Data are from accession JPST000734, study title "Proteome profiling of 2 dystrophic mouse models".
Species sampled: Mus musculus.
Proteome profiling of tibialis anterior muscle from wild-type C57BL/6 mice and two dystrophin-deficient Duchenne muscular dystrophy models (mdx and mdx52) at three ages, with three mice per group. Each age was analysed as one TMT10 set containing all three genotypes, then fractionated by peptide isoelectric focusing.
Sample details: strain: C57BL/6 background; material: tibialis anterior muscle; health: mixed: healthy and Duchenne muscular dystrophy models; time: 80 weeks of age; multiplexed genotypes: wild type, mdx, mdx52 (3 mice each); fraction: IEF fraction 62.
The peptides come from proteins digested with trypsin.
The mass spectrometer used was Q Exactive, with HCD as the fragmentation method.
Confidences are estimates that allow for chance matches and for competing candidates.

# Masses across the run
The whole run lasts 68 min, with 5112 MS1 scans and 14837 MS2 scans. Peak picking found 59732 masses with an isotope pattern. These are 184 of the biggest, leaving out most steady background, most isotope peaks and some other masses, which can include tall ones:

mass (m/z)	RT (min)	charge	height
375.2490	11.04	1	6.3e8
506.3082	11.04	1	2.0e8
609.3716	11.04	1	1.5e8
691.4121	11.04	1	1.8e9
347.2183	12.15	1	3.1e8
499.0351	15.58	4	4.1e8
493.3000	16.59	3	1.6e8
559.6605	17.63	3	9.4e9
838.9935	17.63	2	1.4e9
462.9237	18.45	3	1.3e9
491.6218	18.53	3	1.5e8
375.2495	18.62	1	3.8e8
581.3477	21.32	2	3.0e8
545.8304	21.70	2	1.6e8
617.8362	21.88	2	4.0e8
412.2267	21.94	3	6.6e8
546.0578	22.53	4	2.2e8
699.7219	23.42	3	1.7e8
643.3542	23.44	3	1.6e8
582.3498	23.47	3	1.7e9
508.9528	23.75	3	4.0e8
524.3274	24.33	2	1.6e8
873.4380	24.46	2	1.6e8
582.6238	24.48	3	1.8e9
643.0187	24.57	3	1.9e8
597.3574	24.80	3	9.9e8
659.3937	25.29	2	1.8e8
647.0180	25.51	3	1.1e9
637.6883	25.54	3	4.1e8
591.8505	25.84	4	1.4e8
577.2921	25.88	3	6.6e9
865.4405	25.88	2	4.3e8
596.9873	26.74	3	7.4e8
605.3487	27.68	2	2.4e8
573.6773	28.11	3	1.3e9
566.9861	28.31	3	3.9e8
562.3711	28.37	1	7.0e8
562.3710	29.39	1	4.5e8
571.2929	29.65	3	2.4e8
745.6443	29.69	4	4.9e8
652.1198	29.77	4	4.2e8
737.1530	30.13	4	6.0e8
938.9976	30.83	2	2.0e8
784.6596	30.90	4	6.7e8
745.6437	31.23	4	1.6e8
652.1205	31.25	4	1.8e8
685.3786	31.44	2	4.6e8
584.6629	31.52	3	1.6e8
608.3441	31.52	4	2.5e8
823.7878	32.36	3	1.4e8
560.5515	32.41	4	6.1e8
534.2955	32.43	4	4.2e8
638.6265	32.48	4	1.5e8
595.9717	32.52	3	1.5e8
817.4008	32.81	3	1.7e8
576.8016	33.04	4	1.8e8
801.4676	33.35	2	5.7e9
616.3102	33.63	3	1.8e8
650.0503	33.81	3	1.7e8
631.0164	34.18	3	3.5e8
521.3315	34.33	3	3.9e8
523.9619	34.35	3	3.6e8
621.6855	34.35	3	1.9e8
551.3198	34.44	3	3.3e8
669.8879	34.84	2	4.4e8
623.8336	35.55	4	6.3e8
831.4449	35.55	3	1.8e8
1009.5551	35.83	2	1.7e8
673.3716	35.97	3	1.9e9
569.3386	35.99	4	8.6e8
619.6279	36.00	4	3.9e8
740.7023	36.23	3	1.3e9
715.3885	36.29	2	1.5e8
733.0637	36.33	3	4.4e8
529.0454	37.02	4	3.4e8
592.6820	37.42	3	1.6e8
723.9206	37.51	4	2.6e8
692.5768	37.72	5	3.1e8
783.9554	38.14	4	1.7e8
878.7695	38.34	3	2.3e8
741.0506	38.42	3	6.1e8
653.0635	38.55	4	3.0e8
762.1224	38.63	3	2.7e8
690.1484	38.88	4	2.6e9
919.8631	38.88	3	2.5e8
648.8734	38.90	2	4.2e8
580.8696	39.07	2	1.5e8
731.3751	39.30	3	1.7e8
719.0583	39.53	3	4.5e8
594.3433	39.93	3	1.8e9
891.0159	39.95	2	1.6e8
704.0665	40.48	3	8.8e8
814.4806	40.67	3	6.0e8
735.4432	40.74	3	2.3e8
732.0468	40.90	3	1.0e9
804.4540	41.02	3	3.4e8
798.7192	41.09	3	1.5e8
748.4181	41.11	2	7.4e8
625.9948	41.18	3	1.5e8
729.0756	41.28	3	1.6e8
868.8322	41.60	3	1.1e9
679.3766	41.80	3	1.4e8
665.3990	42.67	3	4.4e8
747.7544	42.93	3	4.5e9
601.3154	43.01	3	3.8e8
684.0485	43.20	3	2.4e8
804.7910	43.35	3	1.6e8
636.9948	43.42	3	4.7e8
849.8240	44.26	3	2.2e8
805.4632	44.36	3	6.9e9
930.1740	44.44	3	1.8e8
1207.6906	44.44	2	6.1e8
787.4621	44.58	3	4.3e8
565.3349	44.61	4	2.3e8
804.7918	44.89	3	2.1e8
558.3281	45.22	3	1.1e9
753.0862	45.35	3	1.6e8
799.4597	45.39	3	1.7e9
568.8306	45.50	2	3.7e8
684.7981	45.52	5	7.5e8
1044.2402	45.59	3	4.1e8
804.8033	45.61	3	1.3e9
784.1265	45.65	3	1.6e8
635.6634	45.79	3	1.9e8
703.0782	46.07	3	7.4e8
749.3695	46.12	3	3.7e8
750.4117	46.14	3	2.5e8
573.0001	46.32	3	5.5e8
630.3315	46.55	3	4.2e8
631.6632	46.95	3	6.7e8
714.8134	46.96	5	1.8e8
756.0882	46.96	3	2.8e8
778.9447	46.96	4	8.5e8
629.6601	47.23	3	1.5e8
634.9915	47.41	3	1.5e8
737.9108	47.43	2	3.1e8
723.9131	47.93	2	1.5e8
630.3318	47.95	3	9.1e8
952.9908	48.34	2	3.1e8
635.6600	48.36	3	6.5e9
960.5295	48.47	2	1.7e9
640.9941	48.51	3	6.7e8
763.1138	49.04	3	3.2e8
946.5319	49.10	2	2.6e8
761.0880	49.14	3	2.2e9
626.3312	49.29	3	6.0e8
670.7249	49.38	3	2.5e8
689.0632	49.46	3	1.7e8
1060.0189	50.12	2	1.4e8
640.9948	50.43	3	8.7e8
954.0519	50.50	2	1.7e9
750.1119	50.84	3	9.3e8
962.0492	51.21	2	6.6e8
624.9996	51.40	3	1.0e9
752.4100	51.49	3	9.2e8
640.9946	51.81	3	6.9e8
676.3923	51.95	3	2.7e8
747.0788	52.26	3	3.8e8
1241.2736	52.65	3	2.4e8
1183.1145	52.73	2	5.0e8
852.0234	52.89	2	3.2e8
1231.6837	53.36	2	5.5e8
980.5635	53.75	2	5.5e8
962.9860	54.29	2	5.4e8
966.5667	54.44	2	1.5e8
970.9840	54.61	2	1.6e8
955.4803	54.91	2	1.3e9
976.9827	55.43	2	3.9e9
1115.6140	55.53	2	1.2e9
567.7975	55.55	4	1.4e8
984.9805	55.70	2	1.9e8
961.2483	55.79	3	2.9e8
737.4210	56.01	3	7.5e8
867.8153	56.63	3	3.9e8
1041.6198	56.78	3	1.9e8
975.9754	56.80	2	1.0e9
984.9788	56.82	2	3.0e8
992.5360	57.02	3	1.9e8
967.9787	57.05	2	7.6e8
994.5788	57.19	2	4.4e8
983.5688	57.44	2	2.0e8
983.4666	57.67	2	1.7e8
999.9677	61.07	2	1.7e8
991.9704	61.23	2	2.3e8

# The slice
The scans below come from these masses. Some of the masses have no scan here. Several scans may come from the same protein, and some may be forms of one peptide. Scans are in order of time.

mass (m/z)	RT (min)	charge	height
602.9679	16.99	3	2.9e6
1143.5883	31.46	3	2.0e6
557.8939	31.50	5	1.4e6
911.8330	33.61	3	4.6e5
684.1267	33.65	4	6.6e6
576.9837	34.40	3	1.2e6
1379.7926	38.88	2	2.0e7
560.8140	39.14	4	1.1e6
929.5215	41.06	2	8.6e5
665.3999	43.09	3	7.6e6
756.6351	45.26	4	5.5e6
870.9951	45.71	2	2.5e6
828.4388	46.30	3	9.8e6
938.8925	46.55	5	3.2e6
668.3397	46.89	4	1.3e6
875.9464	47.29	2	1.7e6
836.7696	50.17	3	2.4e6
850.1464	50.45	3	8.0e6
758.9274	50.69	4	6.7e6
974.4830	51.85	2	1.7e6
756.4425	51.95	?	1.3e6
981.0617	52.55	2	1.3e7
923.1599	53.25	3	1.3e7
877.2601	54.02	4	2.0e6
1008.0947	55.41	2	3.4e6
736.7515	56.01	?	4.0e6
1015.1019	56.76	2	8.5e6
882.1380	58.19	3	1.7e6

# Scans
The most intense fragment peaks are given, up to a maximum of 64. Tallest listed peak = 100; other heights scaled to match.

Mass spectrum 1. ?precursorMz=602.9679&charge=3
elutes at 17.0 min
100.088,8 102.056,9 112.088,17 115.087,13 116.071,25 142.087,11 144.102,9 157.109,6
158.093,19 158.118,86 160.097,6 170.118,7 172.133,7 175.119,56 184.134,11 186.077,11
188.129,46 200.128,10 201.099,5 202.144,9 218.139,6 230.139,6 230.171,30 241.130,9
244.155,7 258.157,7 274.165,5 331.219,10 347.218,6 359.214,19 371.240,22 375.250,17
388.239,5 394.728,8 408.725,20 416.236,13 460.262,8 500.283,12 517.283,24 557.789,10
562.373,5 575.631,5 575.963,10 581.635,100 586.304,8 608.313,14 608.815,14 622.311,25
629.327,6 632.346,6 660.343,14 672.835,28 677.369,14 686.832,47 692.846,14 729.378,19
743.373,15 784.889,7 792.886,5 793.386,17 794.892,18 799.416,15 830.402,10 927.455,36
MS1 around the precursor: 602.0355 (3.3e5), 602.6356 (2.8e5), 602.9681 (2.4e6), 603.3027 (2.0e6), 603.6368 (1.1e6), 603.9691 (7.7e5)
Explained peaks:
175.119,y1
359.214,b1
460.262,b2
517.283,b3
660.343,b4
408.725,b5^2
557.789,b8^2
622.311,b9^2
686.832,b10^2
743.373,b11^2
157.109,y1-H2O
158.093,y1-NH3
258.157,y2-CH4SO
371.240,y3-CH4SO
500.283,y4-CH4SO
629.327,y5-CH4SO
830.402,y7-CH4SO
927.455,y8-CH4SO
799.416,b5-NH3
331.219,a1
632.346,a4
581.635,precursor-CH4SO^3
102.056,immonium E
112.088,immonium R-NH3
230.171,whole tag
Peptide matches:
  (+229.16)-ETGE(+14.02)RPSNEEIM(+15.99)R	very likely
From: Mitochondrial proton/calcium exchanger protein (Letm1, Q9Z2I0)

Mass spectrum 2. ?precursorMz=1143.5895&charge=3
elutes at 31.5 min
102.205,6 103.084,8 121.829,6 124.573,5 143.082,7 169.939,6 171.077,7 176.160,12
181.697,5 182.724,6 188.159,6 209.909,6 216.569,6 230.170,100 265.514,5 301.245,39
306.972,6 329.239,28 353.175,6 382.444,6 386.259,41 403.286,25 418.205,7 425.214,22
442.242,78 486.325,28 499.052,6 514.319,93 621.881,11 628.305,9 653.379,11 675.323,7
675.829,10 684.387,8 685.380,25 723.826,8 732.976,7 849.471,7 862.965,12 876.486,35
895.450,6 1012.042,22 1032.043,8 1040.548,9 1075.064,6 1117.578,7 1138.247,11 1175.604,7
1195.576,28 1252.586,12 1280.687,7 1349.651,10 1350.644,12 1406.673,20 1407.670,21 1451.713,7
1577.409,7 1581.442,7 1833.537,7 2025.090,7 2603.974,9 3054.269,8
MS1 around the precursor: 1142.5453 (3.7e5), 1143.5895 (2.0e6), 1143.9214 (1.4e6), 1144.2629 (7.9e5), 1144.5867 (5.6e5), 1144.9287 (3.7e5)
Explained peaks:
442.242,y4
628.305,y6
1252.586,y13
1349.651,y14
675.323,y14^2
1406.673,y15
329.239,b1
386.259,b2
514.319,b3
684.387,b5
862.965,b13^2
1012.042,b16^2
1040.548,b17^2
425.214,y4-NH3
1350.644,b12-NH3
1032.043,b17-NH3^2
301.245,a1
486.325,a3
143.082,internal P(+15.99)G-CO
171.077,internal P(+15.99)G
230.170,whole tag
675.829,y14^2 isotope
1407.670,y15 isotope
Peptide matches:
  (+229.16)-VGQP(+15.99)GP(+15.99)P(+15.99)GEDGVK(+229.16)GLQGPP(+15.99)GPTGQAGEP(+15.99)GPR	long shot
From: Collagen type V alpha 3 chain (Col5a3, Q9JLI2), if the peptide is right

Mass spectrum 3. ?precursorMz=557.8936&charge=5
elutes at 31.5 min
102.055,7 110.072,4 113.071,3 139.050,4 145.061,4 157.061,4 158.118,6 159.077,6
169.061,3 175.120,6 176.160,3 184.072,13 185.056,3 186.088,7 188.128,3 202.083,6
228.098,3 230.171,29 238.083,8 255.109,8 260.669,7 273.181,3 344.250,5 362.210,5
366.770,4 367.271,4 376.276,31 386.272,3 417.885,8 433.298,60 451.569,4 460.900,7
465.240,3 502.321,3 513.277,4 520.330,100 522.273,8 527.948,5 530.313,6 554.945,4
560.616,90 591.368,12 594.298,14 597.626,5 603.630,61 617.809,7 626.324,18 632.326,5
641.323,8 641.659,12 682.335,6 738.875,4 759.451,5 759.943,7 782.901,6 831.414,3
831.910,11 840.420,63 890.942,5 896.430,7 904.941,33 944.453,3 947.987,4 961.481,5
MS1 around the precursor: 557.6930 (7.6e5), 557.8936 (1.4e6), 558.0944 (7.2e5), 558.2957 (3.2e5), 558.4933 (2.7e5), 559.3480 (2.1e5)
Explained peaks:
376.276,y1
433.298,y2
520.330,y3
260.669,y3^2
591.368,y4
386.272,b1
362.210,b4^2
626.324,b8^2
417.885,b8^3
460.900,b9^3
782.901,b11^2
522.273,b11^3
840.420,b12^2
560.616,b12^3
904.941,b13^2
603.630,b13^3
961.481,b14^2
641.323,b14^3
502.321,y3-H2O
617.809,b8-NH3^2
682.335,b9-NH3^2
738.875,b10-NH3^2
831.414,b12-H2O^2
831.910,b12-NH3^2
896.430,b13-NH3^2
145.061,internal SG
159.077,internal SA
184.072,internal NS-H2O
186.088,internal AN
202.083,internal NS
102.055,immonium E
110.072,immonium H
230.171,whole tag
641.659,b14^3 isotope
Peptide matches:
  (+229.16)-RHAEQERDELADEIANSASGK(+229.16) as its M+1 isotope	near certain
From: Myosin-10 (Myh10, Q61879)

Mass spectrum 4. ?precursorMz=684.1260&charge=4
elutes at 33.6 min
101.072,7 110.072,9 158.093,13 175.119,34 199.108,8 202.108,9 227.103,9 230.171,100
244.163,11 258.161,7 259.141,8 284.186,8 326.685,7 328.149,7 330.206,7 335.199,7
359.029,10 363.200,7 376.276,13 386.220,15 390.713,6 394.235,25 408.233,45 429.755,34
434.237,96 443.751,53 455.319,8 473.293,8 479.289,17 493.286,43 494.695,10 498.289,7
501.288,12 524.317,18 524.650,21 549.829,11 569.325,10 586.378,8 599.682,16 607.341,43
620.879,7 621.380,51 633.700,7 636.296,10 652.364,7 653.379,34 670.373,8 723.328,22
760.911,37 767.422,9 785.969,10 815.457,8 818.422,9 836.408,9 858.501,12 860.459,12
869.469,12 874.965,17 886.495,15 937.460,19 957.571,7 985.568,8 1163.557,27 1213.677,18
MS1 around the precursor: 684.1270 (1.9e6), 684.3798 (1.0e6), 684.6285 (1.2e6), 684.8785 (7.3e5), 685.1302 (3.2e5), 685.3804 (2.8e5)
Explained peaks:
175.119,y1
363.200,y3
434.237,y4
636.296,y6
723.328,y7
836.408,y8
937.460,y9
1163.557,y11
760.911,y12^2
818.422,y13^2
874.965,y14^2
258.161,b2^2
815.457,b5
408.233,b5^2
886.495,b6
443.751,b6^2
985.568,b7
493.286,b7^2
549.829,b8^2
1213.677,b9
607.341,b9^2
785.969,b10^2
524.317,b10^3
599.682,b12^3
767.422,b17^3
158.093,y1-NH3
259.141,y2-NH3
498.289,b2-NH3
569.325,b3-NH3
670.373,b4-NH3
335.199,b4-H2O^2
869.469,b6-NH3
858.501,a6
957.571,a7
199.108,internal PE-CO
227.103,internal PE
328.149,internal PET
455.319,internal K(+229.16)P
473.293,internal DK(+229.16)
586.378,internal LDK(+229.16)
101.072,immonium Q
230.171,whole tag
524.650,b10^3 isotope
Peptide matches:
  (+229.16)-REATQAVLDK(+229.16)PETLSSDASTR	near certain
From: Very long-chain specific acyl-CoA dehydrogenase, mitochondrial (Acadvl, P50544)

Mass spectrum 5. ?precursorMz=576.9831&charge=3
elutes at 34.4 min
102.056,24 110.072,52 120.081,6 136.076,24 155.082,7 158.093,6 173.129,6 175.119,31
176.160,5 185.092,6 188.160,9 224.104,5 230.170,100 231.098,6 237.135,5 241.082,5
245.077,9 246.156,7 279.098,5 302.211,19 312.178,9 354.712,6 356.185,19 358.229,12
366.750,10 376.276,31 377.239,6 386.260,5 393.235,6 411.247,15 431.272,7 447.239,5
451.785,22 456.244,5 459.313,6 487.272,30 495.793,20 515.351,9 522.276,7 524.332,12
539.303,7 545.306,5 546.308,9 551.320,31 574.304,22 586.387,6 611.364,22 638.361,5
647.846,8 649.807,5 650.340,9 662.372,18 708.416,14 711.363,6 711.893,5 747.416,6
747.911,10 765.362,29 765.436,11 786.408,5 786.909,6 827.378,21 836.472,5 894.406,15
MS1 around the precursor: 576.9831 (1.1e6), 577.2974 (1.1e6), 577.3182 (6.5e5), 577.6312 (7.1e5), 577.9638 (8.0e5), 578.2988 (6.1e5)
Explained peaks:
376.276,y1
302.211,y3^2
451.785,y6^2
393.235,b1
522.276,b2
827.378,b4
515.351,y2-NH3
586.387,y3-NH3
102.056,immonium E
136.076,immonium Y
230.170,whole tag
Peptide matches:
  (+229.16)-YEW(+3.99)DVAEARK(+229.16)	very likely
From: Elongation factor 2 (Eef2, P58252)

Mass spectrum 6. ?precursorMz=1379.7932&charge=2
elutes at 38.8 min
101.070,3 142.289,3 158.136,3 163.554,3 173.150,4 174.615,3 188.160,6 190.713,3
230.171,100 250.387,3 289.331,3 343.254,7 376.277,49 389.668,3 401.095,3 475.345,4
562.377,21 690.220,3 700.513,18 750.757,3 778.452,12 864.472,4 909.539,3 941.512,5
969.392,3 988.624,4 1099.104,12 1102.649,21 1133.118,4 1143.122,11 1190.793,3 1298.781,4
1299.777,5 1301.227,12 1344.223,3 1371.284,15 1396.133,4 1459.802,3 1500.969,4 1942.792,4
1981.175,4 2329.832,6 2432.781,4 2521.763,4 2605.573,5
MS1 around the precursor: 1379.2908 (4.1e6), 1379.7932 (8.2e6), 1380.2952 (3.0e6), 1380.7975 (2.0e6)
Explained peaks: no assignments
Peptide matches: no peptide assigned

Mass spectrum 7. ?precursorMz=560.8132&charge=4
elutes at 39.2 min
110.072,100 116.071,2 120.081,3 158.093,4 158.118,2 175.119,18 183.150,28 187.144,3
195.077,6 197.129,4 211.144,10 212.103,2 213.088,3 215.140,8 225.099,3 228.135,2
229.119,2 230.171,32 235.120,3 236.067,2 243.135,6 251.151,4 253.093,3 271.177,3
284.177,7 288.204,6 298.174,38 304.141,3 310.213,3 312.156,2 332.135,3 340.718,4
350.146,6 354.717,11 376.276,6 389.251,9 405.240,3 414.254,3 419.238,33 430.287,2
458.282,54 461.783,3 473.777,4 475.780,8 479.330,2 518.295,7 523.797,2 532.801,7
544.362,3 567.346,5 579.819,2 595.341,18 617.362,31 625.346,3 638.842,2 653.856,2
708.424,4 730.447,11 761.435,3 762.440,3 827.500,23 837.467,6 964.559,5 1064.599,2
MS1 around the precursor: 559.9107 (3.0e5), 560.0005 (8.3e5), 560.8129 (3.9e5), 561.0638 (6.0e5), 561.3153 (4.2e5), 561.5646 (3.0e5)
Explained peaks:
175.119,y1
288.204,y2
389.251,y3
518.295,y4
617.362,y5
730.447,y6
827.500,y7
414.254,y7^2
964.559,y8
458.282,b1
595.341,b2
298.174,b2^2
708.424,b3
354.717,b3^2
837.467,b4
419.238,b4^2
475.780,b5^2
1064.599,b6
532.801,b6^2
638.842,b8^2
158.093,y1-NH3
271.177,y2-NH3
473.777,y8-H2O^2
579.819,y10-H2O^2
523.797,b6-H2O^2
430.287,a1
567.346,a2
183.150,internal PI-CO
187.144,internal TL-CO
197.129,internal TL-H2O
211.144,internal PI
212.103,internal NP
213.088,internal PD
215.140,internal TL
225.099,internal DH-CO
228.135,internal IN
229.119,internal VE
235.120,internal HP
243.135,internal LE
251.151,internal HL
253.093,internal DH
310.213,internal PIV
350.146,internal PDH
110.072,immonium H
230.171,whole tag
Peptide matches:
  (+229.16)-K(+100.02)HLEINPDHPIVETLR	very likely
From: Heat shock protein HSP 90-beta (Hsp90ab1, P11499)

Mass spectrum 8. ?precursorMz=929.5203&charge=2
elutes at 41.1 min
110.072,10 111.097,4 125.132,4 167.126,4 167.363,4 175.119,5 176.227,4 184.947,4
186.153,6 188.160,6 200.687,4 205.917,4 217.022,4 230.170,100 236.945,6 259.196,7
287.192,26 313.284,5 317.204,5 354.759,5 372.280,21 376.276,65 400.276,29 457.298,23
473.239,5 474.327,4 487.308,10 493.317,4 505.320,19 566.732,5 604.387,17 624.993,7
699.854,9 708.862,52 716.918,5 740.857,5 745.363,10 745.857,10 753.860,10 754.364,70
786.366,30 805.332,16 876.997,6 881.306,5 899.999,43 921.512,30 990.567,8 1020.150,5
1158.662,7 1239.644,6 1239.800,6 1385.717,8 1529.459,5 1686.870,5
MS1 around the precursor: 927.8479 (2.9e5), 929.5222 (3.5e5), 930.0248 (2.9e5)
Explained peaks: no assignments
Peptide matches: none found

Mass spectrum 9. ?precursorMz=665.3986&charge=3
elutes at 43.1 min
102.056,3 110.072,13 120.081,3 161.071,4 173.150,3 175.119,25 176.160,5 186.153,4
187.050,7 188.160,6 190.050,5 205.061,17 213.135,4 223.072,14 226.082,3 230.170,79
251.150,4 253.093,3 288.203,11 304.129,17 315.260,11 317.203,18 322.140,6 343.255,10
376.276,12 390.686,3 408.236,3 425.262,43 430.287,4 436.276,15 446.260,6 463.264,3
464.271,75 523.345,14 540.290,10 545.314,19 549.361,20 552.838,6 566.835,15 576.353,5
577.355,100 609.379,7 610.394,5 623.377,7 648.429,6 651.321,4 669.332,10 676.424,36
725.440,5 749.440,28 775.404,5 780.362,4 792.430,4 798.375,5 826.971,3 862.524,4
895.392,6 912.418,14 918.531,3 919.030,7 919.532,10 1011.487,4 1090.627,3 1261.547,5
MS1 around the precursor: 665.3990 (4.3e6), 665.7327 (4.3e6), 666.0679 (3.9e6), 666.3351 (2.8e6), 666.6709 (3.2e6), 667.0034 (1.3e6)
Explained peaks:
376.276,y1
523.345,y2
749.440,y4
862.524,y5
610.394,y6^2
725.440,y8^2
343.255,b1
430.287,b2
545.314,b3
775.404,b5
566.835,b6^2
623.377,b7^2
315.260,a1
102.056,immonium E
120.081,immonium F
230.170,whole tag
Peptide matches:
  (+229.16)-ISDTEK(+229.16)LPEFK(+229.16)	near certain
From: Phosphorylase b kinase regulatory subunit beta (Phkb, Q7TSH2)

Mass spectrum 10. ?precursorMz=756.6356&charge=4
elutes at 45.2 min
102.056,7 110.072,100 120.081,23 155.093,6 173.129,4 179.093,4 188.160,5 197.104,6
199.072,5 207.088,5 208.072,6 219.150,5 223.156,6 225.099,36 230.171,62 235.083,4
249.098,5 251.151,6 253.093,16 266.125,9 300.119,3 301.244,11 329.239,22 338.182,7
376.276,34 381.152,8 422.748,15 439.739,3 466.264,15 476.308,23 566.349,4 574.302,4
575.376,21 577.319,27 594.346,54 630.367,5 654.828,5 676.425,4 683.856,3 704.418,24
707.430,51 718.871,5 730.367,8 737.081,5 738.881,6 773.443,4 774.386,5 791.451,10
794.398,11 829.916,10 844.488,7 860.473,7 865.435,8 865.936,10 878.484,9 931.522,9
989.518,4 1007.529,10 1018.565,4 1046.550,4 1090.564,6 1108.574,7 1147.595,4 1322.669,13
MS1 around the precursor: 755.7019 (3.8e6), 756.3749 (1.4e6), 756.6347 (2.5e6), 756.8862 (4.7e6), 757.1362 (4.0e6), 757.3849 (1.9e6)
Explained peaks:
376.276,y1
594.346,y2
707.430,y3
844.488,y4
422.748,y4^2
931.522,y5
466.264,y5^2
1046.550,y6
1147.595,y7
574.302,y7^2
718.871,y10^2
329.239,b1
476.308,b2
575.376,b3
704.418,b4
791.451,b5
878.484,b6
1007.529,b7
1108.574,b8
1322.669,b10
730.367,b11^2
794.398,b12^2
829.916,b13^2
865.435,b14^2
577.319,y2-NH3
774.386,y11-NH3^2
773.443,b5-H2O
860.473,b6-H2O
989.518,b7-H2O
1090.564,b8-H2O
301.244,a1
676.425,a4
197.104,internal SH-CO
207.088,internal SH-H2O
223.156,internal HL-CO
225.099,internal SH
251.151,internal HL
253.093,internal DH
266.125,internal HQ
338.182,internal SHL
381.152,internal DHQ
102.056,immonium E
110.072,immonium H
120.081,immonium F
230.171,whole tag
865.936,b14^2 isotope
Peptide matches:
  (+229.16)-VFVESSETVDHQAAFTDSHLW(+31.99)K(+229.16)	very likely
From: Ubiquitin carboxyl-terminal hydrolase 47 (Usp47, Q8BY87)

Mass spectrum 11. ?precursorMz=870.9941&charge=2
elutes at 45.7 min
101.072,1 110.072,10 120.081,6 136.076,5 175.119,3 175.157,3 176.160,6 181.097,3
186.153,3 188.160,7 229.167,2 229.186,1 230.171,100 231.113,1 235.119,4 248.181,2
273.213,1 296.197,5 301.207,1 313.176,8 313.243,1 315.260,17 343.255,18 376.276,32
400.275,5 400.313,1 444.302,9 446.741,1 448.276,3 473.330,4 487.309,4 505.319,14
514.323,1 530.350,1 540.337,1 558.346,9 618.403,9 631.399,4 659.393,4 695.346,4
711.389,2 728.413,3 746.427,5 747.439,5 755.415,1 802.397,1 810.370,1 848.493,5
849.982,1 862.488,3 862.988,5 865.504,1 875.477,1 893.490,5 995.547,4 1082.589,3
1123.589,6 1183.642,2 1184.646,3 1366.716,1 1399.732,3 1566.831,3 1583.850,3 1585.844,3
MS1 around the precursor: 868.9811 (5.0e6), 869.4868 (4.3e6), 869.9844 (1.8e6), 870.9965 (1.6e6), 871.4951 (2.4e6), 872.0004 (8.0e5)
Explained peaks:
376.276,y1
505.319,y2
618.403,y3
747.439,y4
848.493,y5
1082.589,y7
1183.642,y8
343.255,b1
444.302,b2
558.346,b3
659.393,b4
746.427,b5
893.490,b6
1123.589,b8
487.309,y2-H2O
540.337,b3-H2O
728.413,b5-H2O
875.477,b6-H2O
315.260,a1
530.350,a3
631.399,a4
865.504,a6
862.488,precursor-NH3^2
120.081,immonium F
230.171,whole tag
862.988,precursor-NH3^2 isotope
Peptide matches:
  (+229.16)-LTNTSFTEIEK(+229.16)	near certain
From: ADP-ribosylation factor GTPase-activating protein 3 (Arfgap3, Q9D8S3)

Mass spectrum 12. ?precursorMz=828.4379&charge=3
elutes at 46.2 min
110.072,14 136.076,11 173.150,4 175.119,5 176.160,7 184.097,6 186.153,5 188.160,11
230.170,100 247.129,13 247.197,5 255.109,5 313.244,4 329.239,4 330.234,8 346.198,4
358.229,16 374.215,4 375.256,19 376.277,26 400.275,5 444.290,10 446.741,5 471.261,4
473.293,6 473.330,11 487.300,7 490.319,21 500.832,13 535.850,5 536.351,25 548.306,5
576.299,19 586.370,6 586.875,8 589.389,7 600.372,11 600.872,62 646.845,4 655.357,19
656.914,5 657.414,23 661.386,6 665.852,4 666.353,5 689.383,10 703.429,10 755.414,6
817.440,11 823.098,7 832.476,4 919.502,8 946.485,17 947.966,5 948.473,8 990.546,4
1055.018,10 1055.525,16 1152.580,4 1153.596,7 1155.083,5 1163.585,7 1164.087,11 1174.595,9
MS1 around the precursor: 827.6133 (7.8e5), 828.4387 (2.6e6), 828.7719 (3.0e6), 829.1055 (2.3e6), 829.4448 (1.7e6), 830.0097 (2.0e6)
Explained peaks:
376.277,y1
490.319,y2
589.389,y3
703.429,y4
832.476,y5
919.502,y6
990.546,y7
1153.596,y8
655.357,y9^2
358.229,b1
576.299,b2
689.383,b3
817.440,b4
946.485,b5
1174.595,b7
665.852,b8^2
947.966,b13^2
473.293,y2-NH3
646.845,y9-NH3^2
1055.018,y15-NH3^2
330.234,a1
548.306,a2
661.386,a3
136.076,immonium Y
230.170,whole tag
666.353,b8^2 isotope
948.473,b13^2 isotope
1055.525,y15-NH3^2 isotope
Peptide matches:
  (+229.16)-QW(+31.99)LQEIDRYASENVNK(+229.16)	very likely
From: Ras-related protein Rab-1A (Rab1a, P62821) (or a close relative)

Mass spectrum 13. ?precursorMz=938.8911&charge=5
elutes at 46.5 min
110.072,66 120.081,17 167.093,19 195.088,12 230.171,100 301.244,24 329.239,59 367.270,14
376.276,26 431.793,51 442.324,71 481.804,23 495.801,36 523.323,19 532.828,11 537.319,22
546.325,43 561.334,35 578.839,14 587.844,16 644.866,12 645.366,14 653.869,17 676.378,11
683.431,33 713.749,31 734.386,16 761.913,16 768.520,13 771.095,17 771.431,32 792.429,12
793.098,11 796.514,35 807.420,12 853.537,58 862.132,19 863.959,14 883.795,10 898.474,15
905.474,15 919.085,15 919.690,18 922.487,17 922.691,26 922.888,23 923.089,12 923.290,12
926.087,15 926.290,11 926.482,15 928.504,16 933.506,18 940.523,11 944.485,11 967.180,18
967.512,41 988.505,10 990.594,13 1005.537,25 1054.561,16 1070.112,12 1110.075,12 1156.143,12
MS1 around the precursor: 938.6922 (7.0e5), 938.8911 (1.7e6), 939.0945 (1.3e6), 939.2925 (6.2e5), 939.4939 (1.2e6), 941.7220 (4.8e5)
Explained peaks:
376.276,y1
367.270,y2^2
431.793,y3^2
561.334,y6^2
676.378,y8^2
792.429,y15^3
926.482,y19^3
988.505,y21^3
329.239,b1
442.324,b2
683.431,b5
796.514,b6
853.537,b7
990.594,b8
495.801,b8^2
546.325,b9^2
653.869,b11^2
807.420,b13^2
863.959,b14^2
537.319,b9-H2O^2
587.844,b10-H2O^2
644.866,b11-H2O^2
898.474,b15-H2O^2
301.244,a1
768.520,a6
167.093,internal GH-CO
195.088,internal GH
110.072,immonium H
120.081,immonium F
230.171,whole tag
645.366,b11-H2O^2 isotope
Peptide matches:
  (+229.16)-VLPSGIGHTTNC(+57.02)FLSVEGTDGDK(+229.16)AYLM(+15.99)TEGSDEK(+229.16)K(+229.16) as its M+1 isotope	near certain
From: Mitofusin-1 (Mfn1, Q811U4)

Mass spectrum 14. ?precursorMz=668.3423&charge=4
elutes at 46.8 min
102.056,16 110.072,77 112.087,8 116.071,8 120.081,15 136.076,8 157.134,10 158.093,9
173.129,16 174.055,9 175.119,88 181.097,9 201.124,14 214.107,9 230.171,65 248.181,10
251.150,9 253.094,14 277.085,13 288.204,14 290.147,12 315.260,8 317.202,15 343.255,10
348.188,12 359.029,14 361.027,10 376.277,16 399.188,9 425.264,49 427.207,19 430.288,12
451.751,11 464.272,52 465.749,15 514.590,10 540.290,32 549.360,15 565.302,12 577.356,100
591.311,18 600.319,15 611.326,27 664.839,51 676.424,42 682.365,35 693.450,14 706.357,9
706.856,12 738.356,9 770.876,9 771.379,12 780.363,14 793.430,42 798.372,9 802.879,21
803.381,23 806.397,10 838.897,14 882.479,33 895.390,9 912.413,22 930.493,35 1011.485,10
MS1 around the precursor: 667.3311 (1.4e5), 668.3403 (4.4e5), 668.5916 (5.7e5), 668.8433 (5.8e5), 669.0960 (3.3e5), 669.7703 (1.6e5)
Explained peaks:
175.119,y1
290.147,y2
427.207,y3
214.107,y3^2
540.290,y4
611.326,y5
682.365,y6
882.479,y8
343.255,b1
430.288,b2
577.356,b3
793.430,b5
930.493,b6
465.749,b6^2
600.319,b9^2
664.839,b10^2
738.356,b11^2
802.879,b12^2
158.093,y1-NH3
591.311,b9-H2O^2
315.260,a1
549.360,a3
173.129,internal IS-CO
201.124,internal IS
251.150,internal LH
253.094,internal DH
277.085,internal EM(+15.99)
399.188,internal PTAE
102.056,immonium E
110.072,immonium H
112.087,immonium R-NH3
120.081,immonium F
230.171,whole tag
803.381,b12^2 isotope
Peptide matches:
  (+229.16)-LSFTDHPTAEM(+15.99)EAISLAALHDR	near certain
From: Phosphoribosylformylglycinamidine synthase (Pfas, Q5SUR0)

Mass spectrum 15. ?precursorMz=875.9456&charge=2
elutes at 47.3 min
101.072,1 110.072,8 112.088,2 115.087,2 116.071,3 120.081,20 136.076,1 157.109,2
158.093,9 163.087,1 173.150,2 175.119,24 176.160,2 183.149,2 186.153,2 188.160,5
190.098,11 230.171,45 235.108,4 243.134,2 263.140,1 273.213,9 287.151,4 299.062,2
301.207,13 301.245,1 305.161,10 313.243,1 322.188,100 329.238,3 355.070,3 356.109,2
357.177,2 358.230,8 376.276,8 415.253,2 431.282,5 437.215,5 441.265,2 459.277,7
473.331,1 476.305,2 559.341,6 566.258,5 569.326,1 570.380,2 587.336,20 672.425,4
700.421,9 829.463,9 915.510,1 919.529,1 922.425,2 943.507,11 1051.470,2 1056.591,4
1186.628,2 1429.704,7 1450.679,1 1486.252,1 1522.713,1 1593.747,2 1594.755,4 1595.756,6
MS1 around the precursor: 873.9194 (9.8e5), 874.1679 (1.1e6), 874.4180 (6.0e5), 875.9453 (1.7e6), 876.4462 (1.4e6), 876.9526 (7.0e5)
Explained peaks:
175.119,y1
322.188,y2
437.215,y3
566.258,y4
922.425,y7
1051.470,y8
1450.679,y12
301.207,b1
358.230,b2
459.277,b3
587.336,b4
700.421,b5
829.463,b6
943.507,b7
1056.591,b8
1429.704,b11
157.109,y1-H2O
158.093,y1-NH3
305.161,y2-NH3
441.265,b3-H2O
569.326,b4-H2O
273.213,a1
431.282,a3
559.341,a4
672.425,a5
915.510,a7
243.134,internal IE
357.177,internal IEN
101.072,immonium Q
112.088,immonium R-NH3
120.081,immonium F
230.171,whole tag
Peptide matches:
  (+229.16)-AGTQIENIEEDFR	near certain
From: Alpha-actinin-3 (Actn3, O88990) (or a close relative)

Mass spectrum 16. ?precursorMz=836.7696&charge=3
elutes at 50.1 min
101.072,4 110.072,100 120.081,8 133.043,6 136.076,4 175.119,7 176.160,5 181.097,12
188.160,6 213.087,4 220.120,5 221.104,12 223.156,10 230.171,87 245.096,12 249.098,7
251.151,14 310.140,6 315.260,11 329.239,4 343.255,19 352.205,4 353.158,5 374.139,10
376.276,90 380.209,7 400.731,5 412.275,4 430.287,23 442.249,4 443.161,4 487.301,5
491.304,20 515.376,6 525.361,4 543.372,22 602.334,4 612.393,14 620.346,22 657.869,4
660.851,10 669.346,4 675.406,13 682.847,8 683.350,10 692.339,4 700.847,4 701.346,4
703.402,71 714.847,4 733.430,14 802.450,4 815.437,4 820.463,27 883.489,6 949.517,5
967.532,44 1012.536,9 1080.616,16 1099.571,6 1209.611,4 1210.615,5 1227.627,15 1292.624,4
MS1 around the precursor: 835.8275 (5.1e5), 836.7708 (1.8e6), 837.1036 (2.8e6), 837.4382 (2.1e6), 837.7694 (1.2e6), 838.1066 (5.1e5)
Explained peaks:
376.276,y1
491.304,y2
620.346,y3
733.430,y4
820.463,y5
967.532,y6
1080.616,y7
343.255,b1
430.287,b2
543.372,b3
703.402,b4
714.847,b10^2
602.334,y3-H2O
802.450,y5-H2O
949.517,y6-H2O
412.275,b2-H2O
525.361,b3-H2O
883.489,b6-CH4SO
1012.536,b7-CH4SO
1099.571,b8-CH4SO
1227.627,b9-CH4SO
315.260,a1
515.376,a3
675.406,a4
815.437,precursor-CH4SO^3
223.156,internal HL-CO
245.096,internal PM(+15.99)
251.151,internal HL
353.158,internal SQH
374.139,internal PM(+15.99)E
101.072,immonium Q
110.072,immonium H
120.081,immonium F
133.043,immonium C(cam)
230.171,whole tag
Peptide matches:
  (+229.16)-LSLC(+57.02)PM(+15.99)ESQHLFSLEDK(+229.16)	near certain
From: Leucine-rich single-pass membrane protein 1 (Lsmem1, Q3UQS2)

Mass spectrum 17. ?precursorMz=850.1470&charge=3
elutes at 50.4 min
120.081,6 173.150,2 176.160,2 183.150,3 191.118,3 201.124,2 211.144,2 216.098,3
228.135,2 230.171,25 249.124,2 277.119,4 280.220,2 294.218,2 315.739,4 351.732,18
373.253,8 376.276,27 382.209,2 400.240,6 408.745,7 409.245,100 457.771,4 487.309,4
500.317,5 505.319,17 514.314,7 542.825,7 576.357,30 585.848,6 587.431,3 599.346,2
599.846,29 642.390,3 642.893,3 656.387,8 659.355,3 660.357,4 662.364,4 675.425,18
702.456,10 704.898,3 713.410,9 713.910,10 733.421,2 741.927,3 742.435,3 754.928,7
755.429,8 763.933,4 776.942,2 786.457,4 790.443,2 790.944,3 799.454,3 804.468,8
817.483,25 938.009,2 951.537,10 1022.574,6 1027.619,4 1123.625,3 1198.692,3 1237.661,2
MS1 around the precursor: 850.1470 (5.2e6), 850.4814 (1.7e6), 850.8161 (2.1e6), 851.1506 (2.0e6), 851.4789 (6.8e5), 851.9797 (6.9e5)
Explained peaks:
376.276,y1
505.319,y2
576.357,y3
675.425,y4
804.468,y5
951.537,y6
1022.574,y7
1123.625,y8
1237.661,y9
587.431,b1
294.218,b1^2
702.456,b2
351.732,b2^2
817.483,b3
409.245,b3^2
457.771,b4^2
1027.619,b5
514.314,b5^2
542.825,b6^2
1198.692,b7
599.846,b7^2
656.387,b8^2
713.410,b9^2
763.933,b10^2
799.454,b11^2
487.309,y2-H2O
786.457,y5-H2O
400.240,b3-H2O^2
704.898,b9-NH3^2
754.928,b10-H2O^2
790.443,b11-H2O^2
790.944,b11-NH3^2
183.150,internal PI-CO
211.144,internal PI
216.098,internal NT
228.135,internal NL
249.124,internal FE-CO
277.119,internal FE
382.209,internal PIGN
120.081,immonium F
230.171,whole tag
713.910,b9^2 isotope
755.429,b10-H2O^2 isotope
Peptide matches:
  (+229.16)-K(+229.16)DDPIGNLNTAFEVAEK(+229.16)	near certain
From: Alpha-actinin-3 (Actn3, O88990)

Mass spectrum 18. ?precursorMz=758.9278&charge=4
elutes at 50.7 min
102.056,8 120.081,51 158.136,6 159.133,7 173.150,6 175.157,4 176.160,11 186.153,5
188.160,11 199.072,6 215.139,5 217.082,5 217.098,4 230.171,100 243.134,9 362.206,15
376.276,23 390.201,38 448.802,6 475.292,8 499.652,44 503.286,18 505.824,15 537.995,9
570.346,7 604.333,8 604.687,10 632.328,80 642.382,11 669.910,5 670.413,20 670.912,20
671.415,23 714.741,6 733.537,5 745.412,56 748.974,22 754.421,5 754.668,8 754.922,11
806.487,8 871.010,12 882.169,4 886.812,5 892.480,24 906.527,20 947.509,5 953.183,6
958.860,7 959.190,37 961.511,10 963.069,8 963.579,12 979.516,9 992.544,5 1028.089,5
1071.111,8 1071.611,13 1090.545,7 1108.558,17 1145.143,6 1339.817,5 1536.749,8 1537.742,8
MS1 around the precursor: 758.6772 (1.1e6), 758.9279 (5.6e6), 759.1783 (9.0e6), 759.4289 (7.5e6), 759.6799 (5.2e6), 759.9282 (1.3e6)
Explained peaks:
376.276,y1
733.537,y2
448.802,y3^2
505.824,y4^2
570.346,y5^2
748.974,y6^2
499.652,y6^3
806.487,y7^2
537.995,y7^3
871.010,y8^2
906.527,y9^2
604.687,y9^3
963.069,y10^2
642.382,y10^3
1071.111,y12^2
390.201,b1
503.286,b2
632.328,b3
745.412,b4
892.480,b5
979.516,b6
1108.558,b7
1536.749,b11
947.509,b12^2
961.511,b6-H2O
1090.545,b7-H2O
362.206,a1
475.292,a2
604.333,a3
754.421,precursor-H2O^4
754.668,precursor-NH3^4
199.072,internal SE-H2O
215.139,internal LE-CO
217.082,internal SE
243.134,internal LE
102.056,immonium E
120.081,immonium F
230.171,whole tag
754.922,precursor-NH3^4 isotope
963.579,y10^2 isotope
1071.611,y12^2 isotope
1537.742,b11 isotope
Peptide matches:
  (+229.16)-C(+57.02)LELFSELAEDK(+229.16)ENYK(+229.16)K(+229.16)	near certain
From: Heat shock protein HSP 90-beta (Hsp90ab1, P11499)

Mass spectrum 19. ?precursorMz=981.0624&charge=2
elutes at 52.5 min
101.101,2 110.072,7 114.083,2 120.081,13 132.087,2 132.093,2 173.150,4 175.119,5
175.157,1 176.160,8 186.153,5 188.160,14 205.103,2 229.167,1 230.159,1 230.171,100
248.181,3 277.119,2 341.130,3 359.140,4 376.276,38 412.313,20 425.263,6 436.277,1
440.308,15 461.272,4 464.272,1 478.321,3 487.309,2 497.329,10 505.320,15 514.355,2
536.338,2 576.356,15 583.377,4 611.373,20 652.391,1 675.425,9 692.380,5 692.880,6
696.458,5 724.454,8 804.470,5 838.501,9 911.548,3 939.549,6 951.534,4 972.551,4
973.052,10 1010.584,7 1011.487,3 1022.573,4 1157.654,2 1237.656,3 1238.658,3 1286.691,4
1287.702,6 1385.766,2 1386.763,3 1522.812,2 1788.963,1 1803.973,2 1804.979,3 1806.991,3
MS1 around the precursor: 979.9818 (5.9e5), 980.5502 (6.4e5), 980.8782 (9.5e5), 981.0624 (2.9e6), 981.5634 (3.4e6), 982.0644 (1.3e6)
Relative to scan 17, the neutral mass is about 587.31 Da lighter. Recurring here: that scan's y1, y2, y3, y4, y5, y6, y7 and y9. Moved by the same mass: that scan's b5 to 440.308 (b2 here), b7 to 611.373 (b4 here).
Explained peaks:
376.276,y1
505.320,y2
576.356,y3
675.425,y4
804.470,y5
951.534,y6
1022.573,y7
1237.656,y9
440.308,b2
497.329,b3
611.373,b4
724.454,b5
838.501,b6
939.549,b7
1010.584,b8
1157.654,b9
1286.691,b10
1385.766,b11
487.309,y2-H2O
412.313,a2
583.377,a4
696.458,a5
911.548,a7
972.551,precursor-NH3^2
277.119,internal FE
120.081,immonium F
230.171,whole tag
1238.658,y9 isotope
Peptide matches:
  (+229.16)-PIGNLNTAFEVAEK(+229.16)	near certain
From: Alpha-actinin-3 (Actn3, O88990)

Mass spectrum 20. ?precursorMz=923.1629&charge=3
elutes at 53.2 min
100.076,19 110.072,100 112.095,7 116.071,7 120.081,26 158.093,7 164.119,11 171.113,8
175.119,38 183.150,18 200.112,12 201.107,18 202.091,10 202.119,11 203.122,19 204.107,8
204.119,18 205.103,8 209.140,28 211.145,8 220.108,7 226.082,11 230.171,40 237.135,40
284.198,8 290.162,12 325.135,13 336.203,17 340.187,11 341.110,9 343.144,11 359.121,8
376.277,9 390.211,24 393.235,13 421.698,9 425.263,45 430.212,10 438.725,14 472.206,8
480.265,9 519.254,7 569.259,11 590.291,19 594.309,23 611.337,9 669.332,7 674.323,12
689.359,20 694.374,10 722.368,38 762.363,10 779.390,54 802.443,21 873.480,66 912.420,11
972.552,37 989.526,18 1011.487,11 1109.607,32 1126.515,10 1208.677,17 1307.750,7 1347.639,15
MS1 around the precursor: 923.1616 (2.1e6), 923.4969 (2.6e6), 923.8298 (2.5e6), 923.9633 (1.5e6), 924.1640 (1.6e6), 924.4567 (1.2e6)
Explained peaks:
175.119,y1
390.211,y3
519.254,y4
590.291,y5
689.359,y6
802.443,y7
873.480,y8
972.552,y9
1109.607,y10
1208.677,y11
1307.750,y12
393.235,b1
480.265,b2
594.309,b3
722.368,b4
779.390,b5
989.526,b7
1347.639,b10
158.093,y1-NH3
762.363,b5-NH3
694.374,a4
171.113,internal VA
183.150,internal PL-CO
209.140,internal VH-CO
211.145,internal PL
237.135,internal VH
284.198,internal VAL
336.203,internal VVH
340.187,internal PLE
341.110,internal END-H2O
359.121,internal END
472.206,internal LEND
569.259,internal PLEND
110.072,immonium H
230.171,whole tag
Peptide matches:
  (+229.16)-YSNQGPLENDLVVHVALVAESQR	near certain
From: Phosphorylase b kinase regulatory subunit beta (Phkb, Q7TSH2)

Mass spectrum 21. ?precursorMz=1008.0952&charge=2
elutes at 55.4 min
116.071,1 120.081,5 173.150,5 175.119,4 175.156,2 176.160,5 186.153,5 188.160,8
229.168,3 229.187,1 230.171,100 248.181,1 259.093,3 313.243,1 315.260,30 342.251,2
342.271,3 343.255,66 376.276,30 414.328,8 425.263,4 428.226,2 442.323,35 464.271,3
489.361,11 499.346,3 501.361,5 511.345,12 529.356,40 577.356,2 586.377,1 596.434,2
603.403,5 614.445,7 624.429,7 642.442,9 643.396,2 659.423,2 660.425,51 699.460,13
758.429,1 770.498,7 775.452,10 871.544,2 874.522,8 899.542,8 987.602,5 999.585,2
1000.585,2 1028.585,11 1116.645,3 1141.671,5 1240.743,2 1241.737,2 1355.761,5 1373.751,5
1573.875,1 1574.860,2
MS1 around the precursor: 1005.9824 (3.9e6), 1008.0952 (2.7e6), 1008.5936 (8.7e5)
Explained peaks:
376.276,y1
489.361,y2
603.403,y3
660.425,y4
775.452,y5
874.522,y6
987.602,y7
1116.645,y8
1373.751,y11
1573.875,y13
343.255,b1
442.323,b2
529.356,b3
642.442,b4
699.460,b5
770.498,b6
899.542,b7
1028.585,b8
1141.671,b9
1240.743,b10
1355.761,b11
586.377,y3-NH3
643.396,y4-NH3
758.429,y5-NH3
511.345,b3-H2O
624.429,b4-H2O
315.260,a1
414.328,a2
501.361,a3
614.445,a4
871.544,a7
1000.585,a8
999.585,precursor-NH3^2
259.093,internal EE
230.171,whole tag
1241.737,b10 isotope
Peptide matches:
  (+229.16)-LVSIGAEEIVDGNLK(+229.16)	near certain
From: Alpha-actinin-3 (Actn3, O88990)

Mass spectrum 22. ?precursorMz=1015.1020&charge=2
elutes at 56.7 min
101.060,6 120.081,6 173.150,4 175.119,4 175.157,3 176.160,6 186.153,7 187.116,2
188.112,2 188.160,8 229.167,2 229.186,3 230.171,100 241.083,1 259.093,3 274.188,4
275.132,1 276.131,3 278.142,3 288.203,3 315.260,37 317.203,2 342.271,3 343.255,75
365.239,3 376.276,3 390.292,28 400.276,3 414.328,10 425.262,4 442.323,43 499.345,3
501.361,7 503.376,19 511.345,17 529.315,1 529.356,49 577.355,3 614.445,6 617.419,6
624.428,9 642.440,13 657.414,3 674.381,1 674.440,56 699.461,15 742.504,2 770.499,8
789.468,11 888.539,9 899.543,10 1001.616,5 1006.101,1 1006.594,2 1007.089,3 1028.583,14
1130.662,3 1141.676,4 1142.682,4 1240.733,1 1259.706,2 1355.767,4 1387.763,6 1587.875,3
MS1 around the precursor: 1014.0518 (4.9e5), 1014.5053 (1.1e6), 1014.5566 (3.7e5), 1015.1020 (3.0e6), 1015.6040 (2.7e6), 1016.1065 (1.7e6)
Explained peaks: no assignments
Peptide matches: unidentified

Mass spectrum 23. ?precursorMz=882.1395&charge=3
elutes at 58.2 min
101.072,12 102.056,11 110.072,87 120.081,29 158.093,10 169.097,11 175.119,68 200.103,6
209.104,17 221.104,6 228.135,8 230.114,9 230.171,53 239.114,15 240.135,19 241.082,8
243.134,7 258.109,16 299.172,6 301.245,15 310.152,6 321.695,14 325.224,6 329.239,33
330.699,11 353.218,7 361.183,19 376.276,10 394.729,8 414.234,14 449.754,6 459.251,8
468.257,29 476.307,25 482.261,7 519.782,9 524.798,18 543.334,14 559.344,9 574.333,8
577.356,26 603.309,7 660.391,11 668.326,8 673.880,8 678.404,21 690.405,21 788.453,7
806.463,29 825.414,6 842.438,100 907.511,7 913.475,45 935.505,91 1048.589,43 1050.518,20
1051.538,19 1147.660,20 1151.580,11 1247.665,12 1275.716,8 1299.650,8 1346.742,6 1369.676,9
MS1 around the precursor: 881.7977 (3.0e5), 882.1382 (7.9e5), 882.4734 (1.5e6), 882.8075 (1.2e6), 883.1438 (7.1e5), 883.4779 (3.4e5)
Explained peaks:
175.119,y1
361.183,y3
603.309,y5
842.438,y8
913.475,y9
1151.580,y11
1369.676,y13
329.239,b1
476.307,b2
577.356,b3
678.404,b4
806.463,b5
935.505,b6
1048.589,b7
1147.660,b8
1275.716,b9
1346.742,b10
158.093,y1-NH3
825.414,y8-NH3
559.344,b3-H2O
660.391,b4-H2O
788.453,b5-H2O
301.245,a1
907.511,a6
169.097,internal AP
200.103,internal QA
209.104,internal HA
221.104,internal TH-H2O
228.135,internal VQ
230.114,internal TQ
239.114,internal TH
240.135,internal APA
243.134,internal EL
258.109,internal QE
299.172,internal VQA
310.152,internal THA
353.218,internal PAAL
482.261,internal PAALE
101.072,immonium Q
102.056,immonium E
110.072,immonium H
120.081,immonium F
230.171,whole tag
Peptide matches:
  (+229.16)-VFTTQELVQAFTHAPAALEADR	near certain
From: Activator of 90 kDa heat shock protein ATPase homolog 1 (Ahsa1, Q8BK64)

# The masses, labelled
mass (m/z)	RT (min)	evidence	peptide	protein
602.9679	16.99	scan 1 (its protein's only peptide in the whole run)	(+229.16)-ETGE(+14.02)RPSNEEIM(+15.99)R	Letm1 (rests on one peptide)
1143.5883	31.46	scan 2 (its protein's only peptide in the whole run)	(+229.16)-VGQP(+15.99)GP(+15.99)P(+15.99)GEDGVK(+229.16)GLQGPP(+15.99)GPTGQAGEP(+15.99)GPR (only a guess)	Col5a3, if the peptide is right (rests on one peptide)
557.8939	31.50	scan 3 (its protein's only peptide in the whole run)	(+229.16)-RHAEQERDELADEIANSASGK(+229.16) as its M+1 isotope	Myh10 (rests on one peptide)
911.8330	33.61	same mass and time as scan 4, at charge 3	(+229.16)-REATQAVLDK(+229.16)PETLSSDASTR	Acadvl
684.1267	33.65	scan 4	(+229.16)-REATQAVLDK(+229.16)PETLSSDASTR	Acadvl
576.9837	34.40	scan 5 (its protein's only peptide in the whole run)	(+229.16)-YEW(+3.99)DVAEARK(+229.16)	Eef2 (rests on one peptide)
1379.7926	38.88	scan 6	unlabelled	-
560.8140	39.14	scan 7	(+229.16)-K(+100.02)HLEINPDHPIVETLR	Hsp90ab1
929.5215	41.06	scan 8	unlabelled	-
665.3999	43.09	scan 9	(+229.16)-ISDTEK(+229.16)LPEFK(+229.16)	Phkb
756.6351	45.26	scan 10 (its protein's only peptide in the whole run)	(+229.16)-VFVESSETVDHQAAFTDSHLW(+31.99)K(+229.16)	Usp47 (rests on one peptide)
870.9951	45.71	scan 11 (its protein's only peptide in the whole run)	(+229.16)-LTNTSFTEIEK(+229.16)	Arfgap3 (rests on one peptide)
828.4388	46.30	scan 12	(+229.16)-QW(+31.99)LQEIDRYASENVNK(+229.16)	Rab1a (or a close relative)
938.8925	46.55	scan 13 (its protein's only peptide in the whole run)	(+229.16)-VLPSGIGHTTNC(+57.02)FLSVEGTDGDK(+229.16)AYLM(+15.99)TEGSDEK(+229.16)K(+229.16) as its M+1 isotope	Mfn1 (rests on one peptide)
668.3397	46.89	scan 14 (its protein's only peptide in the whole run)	(+229.16)-LSFTDHPTAEM(+15.99)EAISLAALHDR	Pfas (rests on one peptide)
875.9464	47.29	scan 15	(+229.16)-AGTQIENIEEDFR	Actn3 (or a close relative)
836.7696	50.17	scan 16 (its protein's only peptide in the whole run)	(+229.16)-LSLC(+57.02)PM(+15.99)ESQHLFSLEDK(+229.16)	Lsmem1 (rests on one peptide)
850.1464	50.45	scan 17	(+229.16)-K(+229.16)DDPIGNLNTAFEVAEK(+229.16)	Actn3
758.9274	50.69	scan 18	(+229.16)-C(+57.02)LELFSELAEDK(+229.16)ENYK(+229.16)K(+229.16)	Hsp90ab1
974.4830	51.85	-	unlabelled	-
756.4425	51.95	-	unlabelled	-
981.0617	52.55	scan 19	(+229.16)-PIGNLNTAFEVAEK(+229.16)	Actn3
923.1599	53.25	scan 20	(+229.16)-YSNQGPLENDLVVHVALVAESQR	Phkb
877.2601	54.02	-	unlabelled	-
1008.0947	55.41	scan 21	(+229.16)-LVSIGAEEIVDGNLK(+229.16)	Actn3
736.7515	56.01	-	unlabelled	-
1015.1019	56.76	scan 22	unlabelled	-
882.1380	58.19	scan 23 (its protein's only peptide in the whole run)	(+229.16)-VFTTQELVQAFTHAPAALEADR	Ahsa1 (rests on one peptide)

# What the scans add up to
- Scans 7 and 18: 2 peptides of Heat shock protein HSP 90-beta (Hsp90ab1, P11499). These scans cover residues 412-428 and 624-639 of its 724 residues.
- Scans 9 and 20: 2 peptides of Phosphorylase b kinase regulatory subunit beta (Phkb, Q7TSH2). These scans cover residues 475-497 and 665-675 of its 1085 residues.
- Scans 15, 17, 19 and 21: 4 peptides of Alpha-actinin-3 (Actn3, O88990). These scans cover residues 61-73, 120-134 and 211-227 of its 900 residues. 1 of the peptides could also come from a close relative.